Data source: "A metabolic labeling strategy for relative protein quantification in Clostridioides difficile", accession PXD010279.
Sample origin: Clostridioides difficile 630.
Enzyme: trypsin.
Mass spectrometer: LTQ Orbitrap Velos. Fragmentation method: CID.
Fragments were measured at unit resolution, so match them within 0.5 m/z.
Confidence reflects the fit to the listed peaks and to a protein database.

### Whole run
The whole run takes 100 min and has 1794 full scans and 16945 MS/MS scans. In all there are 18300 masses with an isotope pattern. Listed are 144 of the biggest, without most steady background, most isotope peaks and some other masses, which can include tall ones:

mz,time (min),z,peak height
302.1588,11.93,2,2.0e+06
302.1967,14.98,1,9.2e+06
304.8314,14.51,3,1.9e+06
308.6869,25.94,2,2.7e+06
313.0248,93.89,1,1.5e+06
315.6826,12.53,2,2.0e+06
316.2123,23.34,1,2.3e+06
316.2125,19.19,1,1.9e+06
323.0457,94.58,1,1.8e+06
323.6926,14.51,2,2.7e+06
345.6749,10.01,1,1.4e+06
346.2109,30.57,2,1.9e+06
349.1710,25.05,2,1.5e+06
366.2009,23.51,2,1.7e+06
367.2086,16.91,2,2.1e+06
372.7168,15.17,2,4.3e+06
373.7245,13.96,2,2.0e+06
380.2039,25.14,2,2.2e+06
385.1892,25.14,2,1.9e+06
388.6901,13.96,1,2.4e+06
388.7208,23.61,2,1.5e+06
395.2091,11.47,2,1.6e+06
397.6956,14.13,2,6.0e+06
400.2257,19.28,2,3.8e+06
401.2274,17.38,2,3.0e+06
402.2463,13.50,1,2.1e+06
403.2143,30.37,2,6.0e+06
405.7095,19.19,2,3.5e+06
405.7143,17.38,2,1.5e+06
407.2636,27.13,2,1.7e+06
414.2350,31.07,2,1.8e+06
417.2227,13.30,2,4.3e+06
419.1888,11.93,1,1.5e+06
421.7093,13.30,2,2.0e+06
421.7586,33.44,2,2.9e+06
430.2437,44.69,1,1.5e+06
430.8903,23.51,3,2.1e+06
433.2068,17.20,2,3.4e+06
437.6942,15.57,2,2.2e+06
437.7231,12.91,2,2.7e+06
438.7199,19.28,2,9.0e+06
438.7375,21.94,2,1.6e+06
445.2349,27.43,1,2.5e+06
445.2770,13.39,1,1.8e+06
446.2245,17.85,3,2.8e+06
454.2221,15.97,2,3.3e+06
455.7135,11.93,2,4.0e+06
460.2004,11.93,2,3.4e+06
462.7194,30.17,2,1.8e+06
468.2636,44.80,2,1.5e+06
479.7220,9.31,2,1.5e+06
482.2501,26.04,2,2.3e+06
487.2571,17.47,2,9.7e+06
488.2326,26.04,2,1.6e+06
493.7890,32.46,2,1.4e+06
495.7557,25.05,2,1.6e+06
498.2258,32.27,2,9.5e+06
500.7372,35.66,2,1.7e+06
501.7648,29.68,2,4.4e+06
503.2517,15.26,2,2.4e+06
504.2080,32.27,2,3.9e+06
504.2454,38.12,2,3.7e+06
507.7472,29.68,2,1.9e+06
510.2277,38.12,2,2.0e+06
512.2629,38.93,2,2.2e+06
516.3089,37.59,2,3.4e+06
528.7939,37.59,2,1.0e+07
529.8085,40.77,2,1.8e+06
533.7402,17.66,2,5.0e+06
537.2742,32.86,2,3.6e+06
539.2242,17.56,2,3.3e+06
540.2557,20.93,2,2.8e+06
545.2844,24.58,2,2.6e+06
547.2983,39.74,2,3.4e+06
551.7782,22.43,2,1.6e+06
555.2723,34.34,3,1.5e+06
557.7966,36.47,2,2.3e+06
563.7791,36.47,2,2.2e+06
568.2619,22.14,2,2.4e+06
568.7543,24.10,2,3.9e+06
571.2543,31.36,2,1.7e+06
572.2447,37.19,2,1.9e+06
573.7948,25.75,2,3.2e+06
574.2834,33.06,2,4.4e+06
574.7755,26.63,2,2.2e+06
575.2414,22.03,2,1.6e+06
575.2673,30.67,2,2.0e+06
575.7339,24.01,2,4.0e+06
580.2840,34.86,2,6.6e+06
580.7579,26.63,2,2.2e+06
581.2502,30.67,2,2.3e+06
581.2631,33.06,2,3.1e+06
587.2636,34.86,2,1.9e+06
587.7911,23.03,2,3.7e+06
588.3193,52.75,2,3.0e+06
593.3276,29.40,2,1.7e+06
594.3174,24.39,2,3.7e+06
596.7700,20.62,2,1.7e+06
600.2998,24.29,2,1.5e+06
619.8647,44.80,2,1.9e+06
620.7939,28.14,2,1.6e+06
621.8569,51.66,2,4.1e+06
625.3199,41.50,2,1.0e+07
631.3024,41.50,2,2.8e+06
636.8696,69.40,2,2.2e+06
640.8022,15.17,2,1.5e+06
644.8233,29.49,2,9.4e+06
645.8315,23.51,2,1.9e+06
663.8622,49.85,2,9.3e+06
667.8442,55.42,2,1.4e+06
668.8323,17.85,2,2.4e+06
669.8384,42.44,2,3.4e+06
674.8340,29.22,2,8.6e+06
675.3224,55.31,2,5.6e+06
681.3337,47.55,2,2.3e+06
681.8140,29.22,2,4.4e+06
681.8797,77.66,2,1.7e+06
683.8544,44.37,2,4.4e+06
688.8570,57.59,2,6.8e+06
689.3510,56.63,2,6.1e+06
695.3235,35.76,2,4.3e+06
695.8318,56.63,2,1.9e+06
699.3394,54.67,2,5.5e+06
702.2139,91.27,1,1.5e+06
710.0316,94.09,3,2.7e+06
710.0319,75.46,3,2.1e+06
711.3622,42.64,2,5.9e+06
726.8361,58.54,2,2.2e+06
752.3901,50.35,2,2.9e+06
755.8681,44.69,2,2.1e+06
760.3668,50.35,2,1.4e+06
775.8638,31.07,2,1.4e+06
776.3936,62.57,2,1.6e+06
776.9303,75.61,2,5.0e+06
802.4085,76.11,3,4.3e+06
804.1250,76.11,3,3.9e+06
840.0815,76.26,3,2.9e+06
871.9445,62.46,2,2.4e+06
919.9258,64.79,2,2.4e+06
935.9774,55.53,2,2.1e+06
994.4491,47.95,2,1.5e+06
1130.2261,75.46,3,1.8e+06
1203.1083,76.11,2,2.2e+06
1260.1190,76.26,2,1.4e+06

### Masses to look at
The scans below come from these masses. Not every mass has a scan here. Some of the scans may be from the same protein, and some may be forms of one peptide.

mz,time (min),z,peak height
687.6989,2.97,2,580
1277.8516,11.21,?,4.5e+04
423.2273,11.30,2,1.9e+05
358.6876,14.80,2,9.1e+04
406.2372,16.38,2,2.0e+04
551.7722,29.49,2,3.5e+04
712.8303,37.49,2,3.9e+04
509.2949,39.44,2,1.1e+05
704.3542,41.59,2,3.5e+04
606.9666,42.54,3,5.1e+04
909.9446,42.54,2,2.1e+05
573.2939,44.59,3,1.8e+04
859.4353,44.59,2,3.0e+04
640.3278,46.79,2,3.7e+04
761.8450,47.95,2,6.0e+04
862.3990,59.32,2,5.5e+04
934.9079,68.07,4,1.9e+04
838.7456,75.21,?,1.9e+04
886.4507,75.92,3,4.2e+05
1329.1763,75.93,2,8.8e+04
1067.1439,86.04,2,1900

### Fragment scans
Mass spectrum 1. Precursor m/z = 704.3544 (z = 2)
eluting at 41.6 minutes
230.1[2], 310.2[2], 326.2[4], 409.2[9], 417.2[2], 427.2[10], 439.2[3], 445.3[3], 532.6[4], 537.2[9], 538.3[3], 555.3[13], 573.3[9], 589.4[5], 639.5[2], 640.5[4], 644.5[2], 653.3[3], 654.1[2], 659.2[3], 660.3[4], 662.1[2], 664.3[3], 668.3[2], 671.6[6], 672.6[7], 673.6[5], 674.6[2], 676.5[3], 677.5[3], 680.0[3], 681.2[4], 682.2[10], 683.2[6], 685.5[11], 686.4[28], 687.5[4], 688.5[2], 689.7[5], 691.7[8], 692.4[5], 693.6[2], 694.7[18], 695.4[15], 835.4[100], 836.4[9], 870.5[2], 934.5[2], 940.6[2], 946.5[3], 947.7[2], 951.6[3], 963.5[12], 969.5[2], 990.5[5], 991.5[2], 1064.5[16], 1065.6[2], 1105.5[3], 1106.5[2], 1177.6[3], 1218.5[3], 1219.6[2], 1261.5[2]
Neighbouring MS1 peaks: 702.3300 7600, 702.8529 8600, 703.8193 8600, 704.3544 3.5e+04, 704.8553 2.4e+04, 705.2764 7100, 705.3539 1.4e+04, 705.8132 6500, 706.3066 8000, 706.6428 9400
Top hit: no confident match

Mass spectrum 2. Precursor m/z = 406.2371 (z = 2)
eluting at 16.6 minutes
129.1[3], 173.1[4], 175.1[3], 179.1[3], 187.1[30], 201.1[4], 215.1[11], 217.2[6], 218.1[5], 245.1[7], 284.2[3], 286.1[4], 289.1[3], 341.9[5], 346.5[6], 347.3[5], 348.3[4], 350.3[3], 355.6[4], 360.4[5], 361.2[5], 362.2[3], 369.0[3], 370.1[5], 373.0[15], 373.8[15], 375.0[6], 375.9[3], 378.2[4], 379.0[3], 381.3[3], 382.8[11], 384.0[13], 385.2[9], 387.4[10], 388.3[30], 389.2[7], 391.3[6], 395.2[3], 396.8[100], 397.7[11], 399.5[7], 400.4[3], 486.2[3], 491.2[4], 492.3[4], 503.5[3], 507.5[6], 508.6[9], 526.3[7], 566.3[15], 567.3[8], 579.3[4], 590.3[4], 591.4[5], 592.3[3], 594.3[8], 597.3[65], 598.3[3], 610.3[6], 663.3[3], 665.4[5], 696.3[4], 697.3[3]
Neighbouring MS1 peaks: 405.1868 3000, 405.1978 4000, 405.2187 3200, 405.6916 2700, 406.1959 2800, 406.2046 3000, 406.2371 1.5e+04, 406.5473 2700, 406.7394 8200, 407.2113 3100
Top hit: TIAIEHK
How sure: strong, 85%
Alternative assignments: another sequence or form - very weak, 15%
Protein: Synthetase (CD630_14030, Q18BS4)
What each peak is: a(2) = 187.1, b(2) = 215.1, y(2) = 284.2, b(3) = 286.1, b(4)-H2O = 381.3, y(3)-H2O = 395.2, precursor-H2O++ = 396.8, y(4) = 526.3, y(5)-H2O = 579.3, y(5) = 597.3, y(5) iso1 = 598.3, b(6) = 665.4

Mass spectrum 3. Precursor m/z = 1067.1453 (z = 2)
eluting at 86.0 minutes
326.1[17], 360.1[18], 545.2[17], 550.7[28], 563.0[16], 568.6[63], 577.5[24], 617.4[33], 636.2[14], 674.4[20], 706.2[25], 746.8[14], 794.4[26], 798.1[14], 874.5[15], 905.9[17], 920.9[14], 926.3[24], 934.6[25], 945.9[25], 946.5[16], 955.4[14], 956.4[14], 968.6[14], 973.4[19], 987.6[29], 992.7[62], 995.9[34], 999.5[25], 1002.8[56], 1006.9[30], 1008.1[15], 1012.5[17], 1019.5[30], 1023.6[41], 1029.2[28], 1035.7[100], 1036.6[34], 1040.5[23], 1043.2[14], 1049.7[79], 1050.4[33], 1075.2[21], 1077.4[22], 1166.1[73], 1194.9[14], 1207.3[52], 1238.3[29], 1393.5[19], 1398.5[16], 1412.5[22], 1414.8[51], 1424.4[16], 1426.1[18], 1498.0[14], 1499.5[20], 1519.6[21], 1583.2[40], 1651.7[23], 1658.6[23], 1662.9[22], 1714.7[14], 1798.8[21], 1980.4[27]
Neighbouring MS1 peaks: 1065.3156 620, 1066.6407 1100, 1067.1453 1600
Top hit: no reliable match

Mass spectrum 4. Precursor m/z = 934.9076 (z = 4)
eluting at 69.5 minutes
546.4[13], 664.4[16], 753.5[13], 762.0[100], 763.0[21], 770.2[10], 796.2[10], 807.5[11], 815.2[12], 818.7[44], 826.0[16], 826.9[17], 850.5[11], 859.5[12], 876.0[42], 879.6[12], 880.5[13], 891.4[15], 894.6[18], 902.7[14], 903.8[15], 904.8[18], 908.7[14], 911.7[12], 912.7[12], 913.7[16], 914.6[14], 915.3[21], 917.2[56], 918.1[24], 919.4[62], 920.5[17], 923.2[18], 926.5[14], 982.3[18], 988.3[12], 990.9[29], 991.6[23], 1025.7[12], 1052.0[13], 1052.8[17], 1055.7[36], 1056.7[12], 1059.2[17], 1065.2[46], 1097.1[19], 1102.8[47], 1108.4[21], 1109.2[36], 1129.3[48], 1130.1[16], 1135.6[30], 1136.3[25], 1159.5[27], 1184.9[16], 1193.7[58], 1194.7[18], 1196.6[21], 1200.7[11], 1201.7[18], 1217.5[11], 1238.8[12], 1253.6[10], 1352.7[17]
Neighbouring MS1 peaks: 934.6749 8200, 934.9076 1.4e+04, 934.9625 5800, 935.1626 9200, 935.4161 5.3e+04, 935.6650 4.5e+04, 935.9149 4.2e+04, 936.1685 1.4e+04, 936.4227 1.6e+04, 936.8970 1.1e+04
Top hit: no confident match

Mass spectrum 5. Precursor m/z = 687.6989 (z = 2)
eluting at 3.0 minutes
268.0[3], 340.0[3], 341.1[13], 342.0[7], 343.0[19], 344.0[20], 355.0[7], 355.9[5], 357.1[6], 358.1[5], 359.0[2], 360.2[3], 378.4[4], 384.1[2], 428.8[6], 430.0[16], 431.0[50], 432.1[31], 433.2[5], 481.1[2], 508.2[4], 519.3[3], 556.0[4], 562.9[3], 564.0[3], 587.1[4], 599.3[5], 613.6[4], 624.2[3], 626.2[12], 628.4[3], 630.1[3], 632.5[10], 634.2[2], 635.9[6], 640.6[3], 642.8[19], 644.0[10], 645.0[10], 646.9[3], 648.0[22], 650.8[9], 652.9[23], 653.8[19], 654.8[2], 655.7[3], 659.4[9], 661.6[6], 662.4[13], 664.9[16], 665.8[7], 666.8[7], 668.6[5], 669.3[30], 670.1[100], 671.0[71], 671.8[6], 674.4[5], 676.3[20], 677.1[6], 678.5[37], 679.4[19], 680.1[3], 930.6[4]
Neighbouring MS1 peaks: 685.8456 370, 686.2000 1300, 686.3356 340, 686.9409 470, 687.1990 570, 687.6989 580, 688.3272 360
Top hit: unknown

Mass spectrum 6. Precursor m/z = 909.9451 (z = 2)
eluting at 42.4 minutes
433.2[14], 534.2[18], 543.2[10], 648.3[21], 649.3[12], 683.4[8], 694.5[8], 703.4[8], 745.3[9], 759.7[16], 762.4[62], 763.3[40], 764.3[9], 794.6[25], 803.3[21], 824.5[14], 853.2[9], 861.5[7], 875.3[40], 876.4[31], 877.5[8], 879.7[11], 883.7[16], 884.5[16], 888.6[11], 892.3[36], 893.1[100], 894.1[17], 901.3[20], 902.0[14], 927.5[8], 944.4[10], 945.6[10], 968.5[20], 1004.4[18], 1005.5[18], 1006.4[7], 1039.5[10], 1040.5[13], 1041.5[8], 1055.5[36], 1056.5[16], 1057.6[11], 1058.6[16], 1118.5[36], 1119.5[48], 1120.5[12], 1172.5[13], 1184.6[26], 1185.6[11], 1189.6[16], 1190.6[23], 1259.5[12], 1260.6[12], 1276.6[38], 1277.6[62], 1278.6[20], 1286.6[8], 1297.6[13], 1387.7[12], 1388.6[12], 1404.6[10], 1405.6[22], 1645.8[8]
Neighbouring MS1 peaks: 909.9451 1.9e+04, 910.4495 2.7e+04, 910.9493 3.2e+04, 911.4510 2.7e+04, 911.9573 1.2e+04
Top hit: TLSLQSANEINNTEER
How sure: very strong, 99%
Protein: Flagellin (fliC, Q18CX7)
What each peak is: y(3) = 433.2, y(4) = 534.2, b(5) = 543.2, y(5) = 648.3, b(7)-H2O = 683.4, y(6)-NH3 = 745.3, y(6) = 762.4, y(7) = 875.3, b(9)-NH3 = 927.5, b(9) = 944.4, y(8) = 1004.4, b(10)-H2O = 1039.5, b(10)-NH3 = 1040.5, b(10)-NH3 iso1 = 1041.5, b(10) = 1057.6, y(9) = 1118.5, y(10)-NH3 = 1172.5, y(10) = 1189.6, y(11)-NH3 = 1259.5, y(11) = 1276.6, y(12) = 1404.6

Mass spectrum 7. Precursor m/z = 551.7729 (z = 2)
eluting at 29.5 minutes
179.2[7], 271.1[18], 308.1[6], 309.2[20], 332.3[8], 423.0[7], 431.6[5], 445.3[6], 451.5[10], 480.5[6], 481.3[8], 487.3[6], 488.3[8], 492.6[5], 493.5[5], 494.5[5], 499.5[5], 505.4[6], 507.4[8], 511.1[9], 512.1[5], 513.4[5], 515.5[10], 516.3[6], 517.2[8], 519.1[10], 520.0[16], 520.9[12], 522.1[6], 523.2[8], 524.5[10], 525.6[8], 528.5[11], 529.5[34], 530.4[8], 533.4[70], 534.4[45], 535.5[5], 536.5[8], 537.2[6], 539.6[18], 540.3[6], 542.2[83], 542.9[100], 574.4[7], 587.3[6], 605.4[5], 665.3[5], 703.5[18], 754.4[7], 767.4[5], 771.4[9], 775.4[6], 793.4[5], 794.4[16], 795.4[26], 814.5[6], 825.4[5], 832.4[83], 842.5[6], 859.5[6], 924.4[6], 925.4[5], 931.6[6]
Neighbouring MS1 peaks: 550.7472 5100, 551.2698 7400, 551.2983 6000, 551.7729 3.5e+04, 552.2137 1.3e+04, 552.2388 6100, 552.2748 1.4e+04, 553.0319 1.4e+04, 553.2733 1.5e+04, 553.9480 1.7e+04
Top hit: NGVEEEIANK
How sure: very strong, 99%
Protein: DNA polymerase III subunit alpha (dnaE, Q180P3)
What each peak is: b(3) = 271.1, y(3) = 332.3, y(4) = 445.3, precursor-H2O++ = 542.9, y(5) = 574.4, y(6) = 703.5, b(7)-NH3 = 754.4, b(7) = 771.4, b(8)-NH3 = 825.4, y(7) = 832.4, b(8) = 842.5, y(8) = 931.6

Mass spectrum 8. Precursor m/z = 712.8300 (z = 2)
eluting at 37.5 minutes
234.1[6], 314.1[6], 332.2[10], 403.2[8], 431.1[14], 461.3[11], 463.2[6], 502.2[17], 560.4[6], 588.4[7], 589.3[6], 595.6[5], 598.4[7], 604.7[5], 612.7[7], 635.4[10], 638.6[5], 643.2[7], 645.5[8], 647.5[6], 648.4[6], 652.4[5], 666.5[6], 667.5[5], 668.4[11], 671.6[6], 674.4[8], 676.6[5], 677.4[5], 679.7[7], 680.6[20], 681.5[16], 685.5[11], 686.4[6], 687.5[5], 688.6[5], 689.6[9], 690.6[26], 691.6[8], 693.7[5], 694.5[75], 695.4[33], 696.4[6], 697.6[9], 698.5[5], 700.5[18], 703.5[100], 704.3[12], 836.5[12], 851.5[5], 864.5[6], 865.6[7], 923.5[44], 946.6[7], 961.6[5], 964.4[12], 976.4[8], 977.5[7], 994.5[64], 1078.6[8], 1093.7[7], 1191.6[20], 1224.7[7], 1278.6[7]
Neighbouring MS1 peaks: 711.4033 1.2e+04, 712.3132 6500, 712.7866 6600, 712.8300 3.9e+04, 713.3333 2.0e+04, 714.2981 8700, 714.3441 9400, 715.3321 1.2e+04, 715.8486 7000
Top hit: DTDVASEM[Oxidation]VNLSK
How sure: very strong, 99%
Protein: Flagellin (fliC, Q18CX7)
What each peak is: y(2) = 234.1, b(3)-H2O = 314.1, b(3) = 332.2, a(4) = 403.2, b(4) = 431.1, y(4) = 461.3, b(5) = 502.2, y(5) = 560.4, b(6) = 589.3, precursor-H2O++ = 703.5, y(7) = 836.5, y(8) = 923.5, b(9) = 964.4, y(9) = 994.5, b(10) = 1078.6, y(10) = 1093.7, b(11) = 1191.6, b(12) = 1278.6

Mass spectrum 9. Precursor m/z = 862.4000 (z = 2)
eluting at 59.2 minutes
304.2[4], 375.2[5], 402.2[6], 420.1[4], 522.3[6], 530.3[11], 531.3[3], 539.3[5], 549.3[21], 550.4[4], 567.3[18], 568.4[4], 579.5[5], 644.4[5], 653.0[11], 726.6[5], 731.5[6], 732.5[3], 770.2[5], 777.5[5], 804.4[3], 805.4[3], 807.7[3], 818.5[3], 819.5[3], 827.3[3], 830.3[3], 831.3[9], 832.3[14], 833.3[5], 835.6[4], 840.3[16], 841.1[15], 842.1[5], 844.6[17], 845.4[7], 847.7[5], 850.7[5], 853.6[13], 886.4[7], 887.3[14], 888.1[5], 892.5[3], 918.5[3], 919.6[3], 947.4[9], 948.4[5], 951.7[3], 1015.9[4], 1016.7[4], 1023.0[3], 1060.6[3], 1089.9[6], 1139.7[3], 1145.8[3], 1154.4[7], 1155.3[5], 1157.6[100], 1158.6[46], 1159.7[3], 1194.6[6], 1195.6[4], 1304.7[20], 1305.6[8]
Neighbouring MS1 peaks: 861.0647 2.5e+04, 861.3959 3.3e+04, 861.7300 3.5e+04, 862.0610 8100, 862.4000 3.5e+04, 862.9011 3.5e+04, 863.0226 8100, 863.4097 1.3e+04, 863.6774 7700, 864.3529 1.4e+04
Top hit: SGGAFFPIDTSNPEER
How sure: very strong, 99%
Protein: Synthetase (CD630_14030, Q18BS4)
What each peak is: y(2) = 304.2, b(5)-H2O = 402.2, b(5) = 420.1, y(4) = 530.3, y(4) iso1 = 531.3, a(6) = 539.3, b(6)-H2O = 549.3, b(6)-H2O iso1 = 550.4, b(6) = 567.3, b(6) iso1 = 568.4, y(5) = 644.4, y(11)++ = 653.0, y(6) = 731.5, y(6) iso1 = 732.5, b(8) = 777.5, y(7) = 832.3, y(7) iso1 = 833.3, precursor-H2O++ = 853.6, b(9) = 892.5, y(8) = 947.4, y(8) iso1 = 948.4, y(9) = 1060.6, y(10) = 1157.6, y(10) iso1 = 1158.6, b(12) = 1194.6, b(12) iso1 = 1195.6, y(11) = 1304.7, y(11) iso1 = 1305.6

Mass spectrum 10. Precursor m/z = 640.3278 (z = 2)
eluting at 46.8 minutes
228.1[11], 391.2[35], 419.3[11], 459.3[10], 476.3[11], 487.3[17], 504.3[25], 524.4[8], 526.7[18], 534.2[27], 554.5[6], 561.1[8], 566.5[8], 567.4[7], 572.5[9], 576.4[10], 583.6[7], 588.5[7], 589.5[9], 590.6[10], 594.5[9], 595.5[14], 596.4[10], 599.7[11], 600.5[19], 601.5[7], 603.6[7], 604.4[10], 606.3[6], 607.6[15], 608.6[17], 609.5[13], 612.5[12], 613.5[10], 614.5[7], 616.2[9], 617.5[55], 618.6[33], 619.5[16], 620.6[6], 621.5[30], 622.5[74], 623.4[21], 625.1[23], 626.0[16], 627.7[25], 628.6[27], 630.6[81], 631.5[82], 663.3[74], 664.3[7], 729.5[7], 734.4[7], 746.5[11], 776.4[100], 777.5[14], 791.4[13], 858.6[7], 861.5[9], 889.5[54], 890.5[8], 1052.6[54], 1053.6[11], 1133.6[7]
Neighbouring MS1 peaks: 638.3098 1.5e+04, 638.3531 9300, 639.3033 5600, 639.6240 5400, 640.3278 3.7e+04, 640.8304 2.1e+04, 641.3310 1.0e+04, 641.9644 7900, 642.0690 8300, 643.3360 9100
Top hit: LNYLLEDSNAK
How sure: very strong, 99%
Protein: Synthetase (CD630_14030, Q18BS4)
What each peak is: b(2) = 228.1, b(3) = 391.2, y(4) = 419.3, a(4) = 476.3, b(4)-NH3 = 487.3, b(4) = 504.3, y(5) = 534.2, b(5)-NH3 = 600.5, b(5)-NH3 iso1 = 601.5, b(5) = 617.5, precursor-H2O++ = 631.5, y(6) = 663.3, y(6) iso1 = 664.3, b(6)-NH3 = 729.5, b(6) = 746.5, y(7) = 776.4, y(7) iso1 = 777.5, b(7) = 861.5, y(8) = 889.5, y(8) iso1 = 890.5, y(9) = 1052.6, y(9) iso1 = 1053.6, b(10) = 1133.6

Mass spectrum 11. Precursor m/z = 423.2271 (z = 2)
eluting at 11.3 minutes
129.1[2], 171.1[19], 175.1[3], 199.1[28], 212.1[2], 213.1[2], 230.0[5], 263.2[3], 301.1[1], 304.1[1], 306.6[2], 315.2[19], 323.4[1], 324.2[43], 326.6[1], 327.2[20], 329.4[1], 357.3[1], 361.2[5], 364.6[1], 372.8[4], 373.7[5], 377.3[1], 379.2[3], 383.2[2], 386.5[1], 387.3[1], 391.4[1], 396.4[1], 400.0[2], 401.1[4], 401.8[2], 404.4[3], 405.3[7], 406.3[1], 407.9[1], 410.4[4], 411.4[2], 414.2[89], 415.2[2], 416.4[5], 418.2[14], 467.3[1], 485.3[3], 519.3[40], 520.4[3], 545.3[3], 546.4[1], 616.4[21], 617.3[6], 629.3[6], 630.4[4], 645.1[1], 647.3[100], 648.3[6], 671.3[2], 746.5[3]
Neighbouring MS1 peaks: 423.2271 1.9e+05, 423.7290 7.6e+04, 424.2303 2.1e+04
Top hit: VVQTGGER
How sure: very strong, 99%
Protein: Synthetase (CD630_14030, Q18BS4)
What each peak is: a(2) = 171.1, y(1) = 175.1, b(2) = 199.1, y(6)-H2O++ = 315.2, y(6)++ = 324.2, b(3) = 327.2, y(3) = 361.2, y(7)++ = 373.7, precursor-H2O++ = 414.2, y(4) = 418.2, b(5) = 485.3, y(5) = 519.3, y(5) iso1 = 520.4, y(6)-H2O = 629.3, y(6) = 647.3, y(6) iso1 = 648.3, b(7) = 671.3, y(7) = 746.5

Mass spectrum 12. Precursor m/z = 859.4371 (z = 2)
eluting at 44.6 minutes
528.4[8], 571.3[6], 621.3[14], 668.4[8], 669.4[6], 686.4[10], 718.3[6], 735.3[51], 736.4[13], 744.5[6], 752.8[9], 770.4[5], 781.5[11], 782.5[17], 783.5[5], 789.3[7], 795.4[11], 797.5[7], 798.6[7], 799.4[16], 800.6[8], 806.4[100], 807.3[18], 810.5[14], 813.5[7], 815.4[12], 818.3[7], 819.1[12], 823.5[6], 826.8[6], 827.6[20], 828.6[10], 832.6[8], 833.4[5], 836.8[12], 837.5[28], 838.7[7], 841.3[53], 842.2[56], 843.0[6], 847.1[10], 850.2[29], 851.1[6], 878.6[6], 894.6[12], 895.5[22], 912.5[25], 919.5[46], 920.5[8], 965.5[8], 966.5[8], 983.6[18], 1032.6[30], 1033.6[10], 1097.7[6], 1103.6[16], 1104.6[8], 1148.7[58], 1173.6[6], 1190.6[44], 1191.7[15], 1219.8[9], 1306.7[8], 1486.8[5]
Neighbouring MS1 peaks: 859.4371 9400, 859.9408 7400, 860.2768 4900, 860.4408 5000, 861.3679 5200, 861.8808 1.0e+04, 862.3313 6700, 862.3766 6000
Top hit: VNTNVSALIANNQM[Oxidation]GR
How sure: very strong, 99%
Protein: Flagellin (fliC, Q18CX7)
What each peak is: b(5) = 528.4, y(5) = 621.3, b(7)-H2O = 668.4, b(7) = 686.4, y(6)-NH3 = 718.3, y(6) = 735.3, y(6) iso1 = 736.4, b(8)-H2O = 781.5, b(8)-NH3 = 782.5, b(8)-NH3 iso1 = 783.5, y(7)-NH3 = 789.3, b(8) = 799.4, b(8) iso1 = 800.6, y(7) = 806.4, y(7) iso1 = 807.3, b(9)-H2O = 894.6, b(9)-NH3 = 895.5, b(9) = 912.5, y(8) = 919.5, y(8) iso1 = 920.5, b(10)-H2O = 965.5, b(10) = 983.6, y(9) = 1032.6, y(9) iso1 = 1033.6, b(11) = 1097.7, y(10) = 1103.6, y(10) iso1 = 1104.6, y(11)-NH3 = 1173.6, y(11) = 1190.6, y(11) iso1 = 1191.7

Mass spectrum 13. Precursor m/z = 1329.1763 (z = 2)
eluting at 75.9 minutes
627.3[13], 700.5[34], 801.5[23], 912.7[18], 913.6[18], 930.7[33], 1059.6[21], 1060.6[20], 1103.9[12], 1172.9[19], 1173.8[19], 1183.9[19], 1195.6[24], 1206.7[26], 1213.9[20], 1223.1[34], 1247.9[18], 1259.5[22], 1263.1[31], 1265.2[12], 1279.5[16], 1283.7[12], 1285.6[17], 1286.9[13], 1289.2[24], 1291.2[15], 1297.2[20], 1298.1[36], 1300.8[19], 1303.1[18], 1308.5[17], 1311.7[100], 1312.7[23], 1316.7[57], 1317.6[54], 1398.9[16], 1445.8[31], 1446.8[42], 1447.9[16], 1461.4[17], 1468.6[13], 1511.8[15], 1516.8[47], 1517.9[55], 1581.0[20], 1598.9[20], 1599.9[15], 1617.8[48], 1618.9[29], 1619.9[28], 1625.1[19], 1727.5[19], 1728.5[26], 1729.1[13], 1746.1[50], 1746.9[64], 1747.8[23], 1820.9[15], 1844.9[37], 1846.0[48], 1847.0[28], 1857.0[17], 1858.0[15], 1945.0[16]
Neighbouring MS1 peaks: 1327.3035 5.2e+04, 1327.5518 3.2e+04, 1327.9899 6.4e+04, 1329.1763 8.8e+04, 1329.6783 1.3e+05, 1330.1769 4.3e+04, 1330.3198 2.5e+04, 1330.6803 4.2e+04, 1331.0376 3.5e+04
Top hit: NVQDGISVVQTAEGSLEETGNILQR
How sure: very strong, 99%
Protein: Flagellin (fliC, Q18CX7)
What each peak is: b(6) = 627.3, y(6) = 700.5, y(7) = 801.5, b(9) or y(8)-H2O = 912.7, y(8) = 930.7, y(9) = 1059.6, b(12)-NH3 = 1195.6, y(23)-H2O++ = 1213.9, y(23)++ = 1223.1, y(12) = 1316.7, y(12) iso1 = 1317.6, b(14) = 1398.9, y(13) = 1445.8, y(14) = 1516.8, b(16) = 1598.9, y(15) = 1617.8, y(15) iso1 = 1618.9, y(16) = 1746.1, y(17) = 1844.9, y(17) iso1 = 1846.0, b(18) = 1857.0, b(18) iso1 = 1858.0

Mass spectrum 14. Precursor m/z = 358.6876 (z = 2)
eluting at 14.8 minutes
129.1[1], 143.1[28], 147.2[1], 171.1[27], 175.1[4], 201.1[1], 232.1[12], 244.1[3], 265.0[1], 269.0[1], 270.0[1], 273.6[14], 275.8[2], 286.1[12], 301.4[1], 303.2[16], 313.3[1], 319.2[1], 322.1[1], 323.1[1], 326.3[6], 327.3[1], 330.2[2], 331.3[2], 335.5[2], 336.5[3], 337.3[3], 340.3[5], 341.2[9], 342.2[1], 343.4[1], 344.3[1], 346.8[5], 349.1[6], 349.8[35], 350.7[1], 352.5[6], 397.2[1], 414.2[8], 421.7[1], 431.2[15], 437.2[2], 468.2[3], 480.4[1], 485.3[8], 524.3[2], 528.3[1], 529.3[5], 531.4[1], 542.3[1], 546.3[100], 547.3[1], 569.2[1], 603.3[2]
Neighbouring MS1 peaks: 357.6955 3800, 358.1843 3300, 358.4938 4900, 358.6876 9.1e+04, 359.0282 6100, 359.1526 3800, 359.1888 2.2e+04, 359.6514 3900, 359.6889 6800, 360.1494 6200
Top hit: GLDQAGR
How sure: very strong, 99%
Protein: Flagellin (fliC, Q18CX7)
What each peak is: a(2) = 143.1, b(2) = 171.1, y(1) = 175.1, y(2) = 232.1, y(5)++ = 273.6, b(3) = 286.1, y(3) = 303.2, precursor-H2O++ = 349.8, y(4) = 431.2, b(5)-NH3 = 468.2, b(5) = 485.3, b(6)-H2O = 524.3, y(5)-NH3 = 529.3, y(5) = 546.3, y(5) iso1 = 547.3

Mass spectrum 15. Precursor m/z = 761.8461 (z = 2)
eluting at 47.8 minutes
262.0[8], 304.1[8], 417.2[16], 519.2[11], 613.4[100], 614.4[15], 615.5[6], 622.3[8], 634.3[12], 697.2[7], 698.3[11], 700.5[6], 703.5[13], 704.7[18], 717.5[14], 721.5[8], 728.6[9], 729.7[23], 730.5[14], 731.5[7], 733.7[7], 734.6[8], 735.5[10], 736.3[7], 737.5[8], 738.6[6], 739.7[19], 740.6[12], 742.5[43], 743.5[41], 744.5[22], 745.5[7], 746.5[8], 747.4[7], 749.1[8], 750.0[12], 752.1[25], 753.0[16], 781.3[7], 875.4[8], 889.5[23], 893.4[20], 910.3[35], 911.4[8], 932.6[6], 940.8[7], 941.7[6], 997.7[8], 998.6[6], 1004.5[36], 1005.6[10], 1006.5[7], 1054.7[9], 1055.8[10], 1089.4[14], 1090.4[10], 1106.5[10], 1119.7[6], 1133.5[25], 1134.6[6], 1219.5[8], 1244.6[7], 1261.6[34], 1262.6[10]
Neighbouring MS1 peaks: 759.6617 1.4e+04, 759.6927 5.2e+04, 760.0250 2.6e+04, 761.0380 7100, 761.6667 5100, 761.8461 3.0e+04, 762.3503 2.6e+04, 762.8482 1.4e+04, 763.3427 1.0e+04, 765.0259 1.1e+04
Top hit: NM[Oxidation]QEDFEPVLER
How sure: very strong, 99%
Protein: CO-methylating acetyl-CoA synthase (CD630_07280, Q189S5)
What each peak is: b(2) = 262.0, y(2) = 304.1, y(3) = 417.2, b(4) = 519.2, y(5) = 613.4, y(5) iso1 = 614.4, y(10)-H2O++ = 622.3, b(5) = 634.3, y(6) = 742.5, b(6) = 781.3, y(7) = 889.5, b(7)-NH3 = 893.4, b(7) = 910.3, b(7) iso1 = 911.4, y(8) = 1004.5, y(8) iso1 = 1005.6, b(9)-NH3 = 1089.4, b(9)-NH3 iso1 = 1090.4, b(9) = 1106.5, y(9) = 1133.5, y(9) iso1 = 1134.6, b(10) = 1219.5, y(10)-NH3 = 1244.6, y(10) = 1261.6, y(10) iso1 = 1262.6

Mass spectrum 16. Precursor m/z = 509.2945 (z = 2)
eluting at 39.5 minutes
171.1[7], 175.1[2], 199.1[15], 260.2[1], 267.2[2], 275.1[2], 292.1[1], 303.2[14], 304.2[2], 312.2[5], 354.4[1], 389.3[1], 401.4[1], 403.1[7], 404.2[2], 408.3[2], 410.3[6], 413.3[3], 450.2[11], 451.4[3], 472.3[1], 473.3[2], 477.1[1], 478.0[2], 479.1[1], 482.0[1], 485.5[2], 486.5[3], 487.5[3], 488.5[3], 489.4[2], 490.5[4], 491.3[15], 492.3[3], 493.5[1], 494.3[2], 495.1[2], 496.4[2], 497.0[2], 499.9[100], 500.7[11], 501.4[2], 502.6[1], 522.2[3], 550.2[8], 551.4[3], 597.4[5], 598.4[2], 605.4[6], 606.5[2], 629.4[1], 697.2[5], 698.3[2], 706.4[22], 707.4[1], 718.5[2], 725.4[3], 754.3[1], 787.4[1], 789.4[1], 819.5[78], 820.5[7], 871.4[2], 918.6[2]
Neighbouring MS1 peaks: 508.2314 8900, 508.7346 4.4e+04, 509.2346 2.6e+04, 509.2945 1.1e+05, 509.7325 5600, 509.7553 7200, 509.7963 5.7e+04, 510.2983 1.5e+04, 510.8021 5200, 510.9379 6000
Top hit: VVITTDELK
How sure: very strong, 99%
Protein: Synthetase (CD630_14030, Q18BS4)
What each peak is: a(2) = 171.1, b(2) = 199.1, y(5)++ = 303.2, b(3) = 312.2, y(7)++ = 410.3, b(4) = 413.3, b(5)-H2O = 496.4, precursor-H2O++ = 499.9, y(5) = 605.4, y(5) iso1 = 606.5, y(6) = 706.4, y(6) iso1 = 707.4, y(7) = 819.5, y(7) iso1 = 820.5, b(8) = 871.4

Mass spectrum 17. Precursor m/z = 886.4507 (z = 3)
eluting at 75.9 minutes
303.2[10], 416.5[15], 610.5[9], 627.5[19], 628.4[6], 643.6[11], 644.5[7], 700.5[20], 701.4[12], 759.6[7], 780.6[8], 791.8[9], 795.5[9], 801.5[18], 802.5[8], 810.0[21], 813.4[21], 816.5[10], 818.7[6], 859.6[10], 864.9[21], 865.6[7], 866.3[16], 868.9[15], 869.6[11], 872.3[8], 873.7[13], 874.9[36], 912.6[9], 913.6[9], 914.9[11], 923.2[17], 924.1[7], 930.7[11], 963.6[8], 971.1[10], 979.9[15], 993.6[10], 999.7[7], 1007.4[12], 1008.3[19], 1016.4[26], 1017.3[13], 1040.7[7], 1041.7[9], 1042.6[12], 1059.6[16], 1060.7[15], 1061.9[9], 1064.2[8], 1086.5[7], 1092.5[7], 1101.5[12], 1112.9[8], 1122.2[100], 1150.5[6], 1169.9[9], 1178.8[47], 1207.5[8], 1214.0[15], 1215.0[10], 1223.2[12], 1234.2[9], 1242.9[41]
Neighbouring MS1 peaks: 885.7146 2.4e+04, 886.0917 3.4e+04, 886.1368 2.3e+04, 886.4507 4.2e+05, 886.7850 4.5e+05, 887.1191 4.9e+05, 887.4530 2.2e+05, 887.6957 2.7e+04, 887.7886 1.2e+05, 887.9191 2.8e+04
The same neutral mass as scan 13, in a different charge state and at about the same time. Shared peaks include scan 13's b(6), y(6), y(7), y(8) and y(9).
Top hit: NVQDGISVVQTAEGSLEETGNILQR
How sure: very strong, 99%
Protein: Flagellin (fliC, Q18CX7)
What each peak is: y(2) = 303.2, b(6) = 627.5, b(6) iso1 = 628.4, y(5) = 643.6, y(6) = 700.5, b(8)-H2O = 795.5, y(7) = 801.5, y(7) iso1 = 802.5, b(8) = 813.4, y(16)++ = 873.7, b(9) or y(8)-H2O = 912.6, y(17)++ = 923.2, y(8) = 930.7, b(20)++ = 1008.3, y(19)++ = 1016.4, b(10) = 1040.7, y(9) = 1059.6

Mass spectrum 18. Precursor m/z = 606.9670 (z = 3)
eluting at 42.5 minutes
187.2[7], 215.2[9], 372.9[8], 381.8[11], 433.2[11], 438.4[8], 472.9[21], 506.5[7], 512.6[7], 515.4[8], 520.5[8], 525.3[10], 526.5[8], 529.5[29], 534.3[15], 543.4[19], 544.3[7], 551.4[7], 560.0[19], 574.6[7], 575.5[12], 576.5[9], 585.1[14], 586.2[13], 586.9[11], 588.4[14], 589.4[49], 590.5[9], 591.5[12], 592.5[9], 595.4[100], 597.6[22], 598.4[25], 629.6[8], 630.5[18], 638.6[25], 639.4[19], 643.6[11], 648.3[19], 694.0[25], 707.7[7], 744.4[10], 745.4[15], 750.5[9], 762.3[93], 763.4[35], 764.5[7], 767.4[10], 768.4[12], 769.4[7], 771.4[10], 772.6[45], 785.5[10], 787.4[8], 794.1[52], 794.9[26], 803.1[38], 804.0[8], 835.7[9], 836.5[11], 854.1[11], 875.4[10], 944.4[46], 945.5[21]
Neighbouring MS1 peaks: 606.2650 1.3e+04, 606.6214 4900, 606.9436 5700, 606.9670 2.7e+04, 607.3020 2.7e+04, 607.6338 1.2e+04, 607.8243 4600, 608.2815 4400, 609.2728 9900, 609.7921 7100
Same neutral mass as scan 6, at another charge and at about the same time. Shared peaks include scan 6's b(5), b(9), y(3), y(4), y(5), y(6) and y(7).
Top hit: TLSLQSANEINNTEER
How sure: very strong, 99%
Protein: Flagellin (fliC, Q18CX7)
What each peak is: a(2) = 187.2, b(2) = 215.2, y(6)++ = 381.8, y(3) = 433.2, y(7)++ = 438.4, b(9)++ = 472.9, a(5) = 515.4, b(5)-H2O = 525.3, b(10)++ = 529.5, y(4) = 534.3, b(5) = 543.4, b(5) iso1 = 544.3, y(9)++ = 560.0, y(10)++ = 595.4, b(12)++ = 643.6, y(5) = 648.3, b(13)++ or y(12)-H2O++ = 694.0, y(6)-H2O = 744.4, y(6)-NH3 = 745.4, y(6) = 762.3, y(6) iso1 = 763.4, y(14)-H2O++ = 794.1, y(14)++ = 803.1, y(7) = 875.4, b(9) = 944.4, b(9) iso1 = 945.5

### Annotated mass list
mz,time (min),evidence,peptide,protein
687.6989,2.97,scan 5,unassigned,-
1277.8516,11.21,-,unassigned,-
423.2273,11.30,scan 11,VVQTGGER,Synthetase (Q18BS4)
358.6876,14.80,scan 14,GLDQAGR,fliC
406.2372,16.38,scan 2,TIAIEHK,Synthetase (Q18BS4)
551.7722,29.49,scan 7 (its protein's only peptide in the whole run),NGVEEEIANK,dnaE (rests on one peptide)
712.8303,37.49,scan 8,DTDVASEM[Oxidation]VNLSK,fliC
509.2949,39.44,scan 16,VVITTDELK,Synthetase (Q18BS4)
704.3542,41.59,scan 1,unassigned,-
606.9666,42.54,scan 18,TLSLQSANEINNTEER,fliC
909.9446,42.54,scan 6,TLSLQSANEINNTEER,fliC
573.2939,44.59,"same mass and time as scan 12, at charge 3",VNTNVSALIANNQM[Oxidation]GR,fliC
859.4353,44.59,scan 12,VNTNVSALIANNQM[Oxidation]GR,fliC
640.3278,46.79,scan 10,LNYLLEDSNAK,Synthetase (Q18BS4)
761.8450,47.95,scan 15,NM[Oxidation]QEDFEPVLER,CO-methylating acetyl-CoA synthase (Q189S5)
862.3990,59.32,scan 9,SGGAFFPIDTSNPEER,Synthetase (Q18BS4)
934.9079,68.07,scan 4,unassigned,-
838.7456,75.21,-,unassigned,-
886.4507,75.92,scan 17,NVQDGISVVQTAEGSLEETGNILQR,fliC
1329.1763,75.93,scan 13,NVQDGISVVQTAEGSLEETGNILQR,fliC
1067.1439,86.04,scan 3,unassigned,-

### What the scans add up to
- Scans 2, 9, 10, 11 and 16: 5 peptides of Synthetase (CD630_14030, Q18BS4). These scans cover residues 317-352, 401-407 and 500-507 of its 729 residues.
- Scans 6, 8, 12, 13, 14, 17 and 18: 5 peptides of Flagellin (fliC, Q18CX7). These scans cover residues 3-18, 58-89, 92-107 and 251-263 of its 290 residues.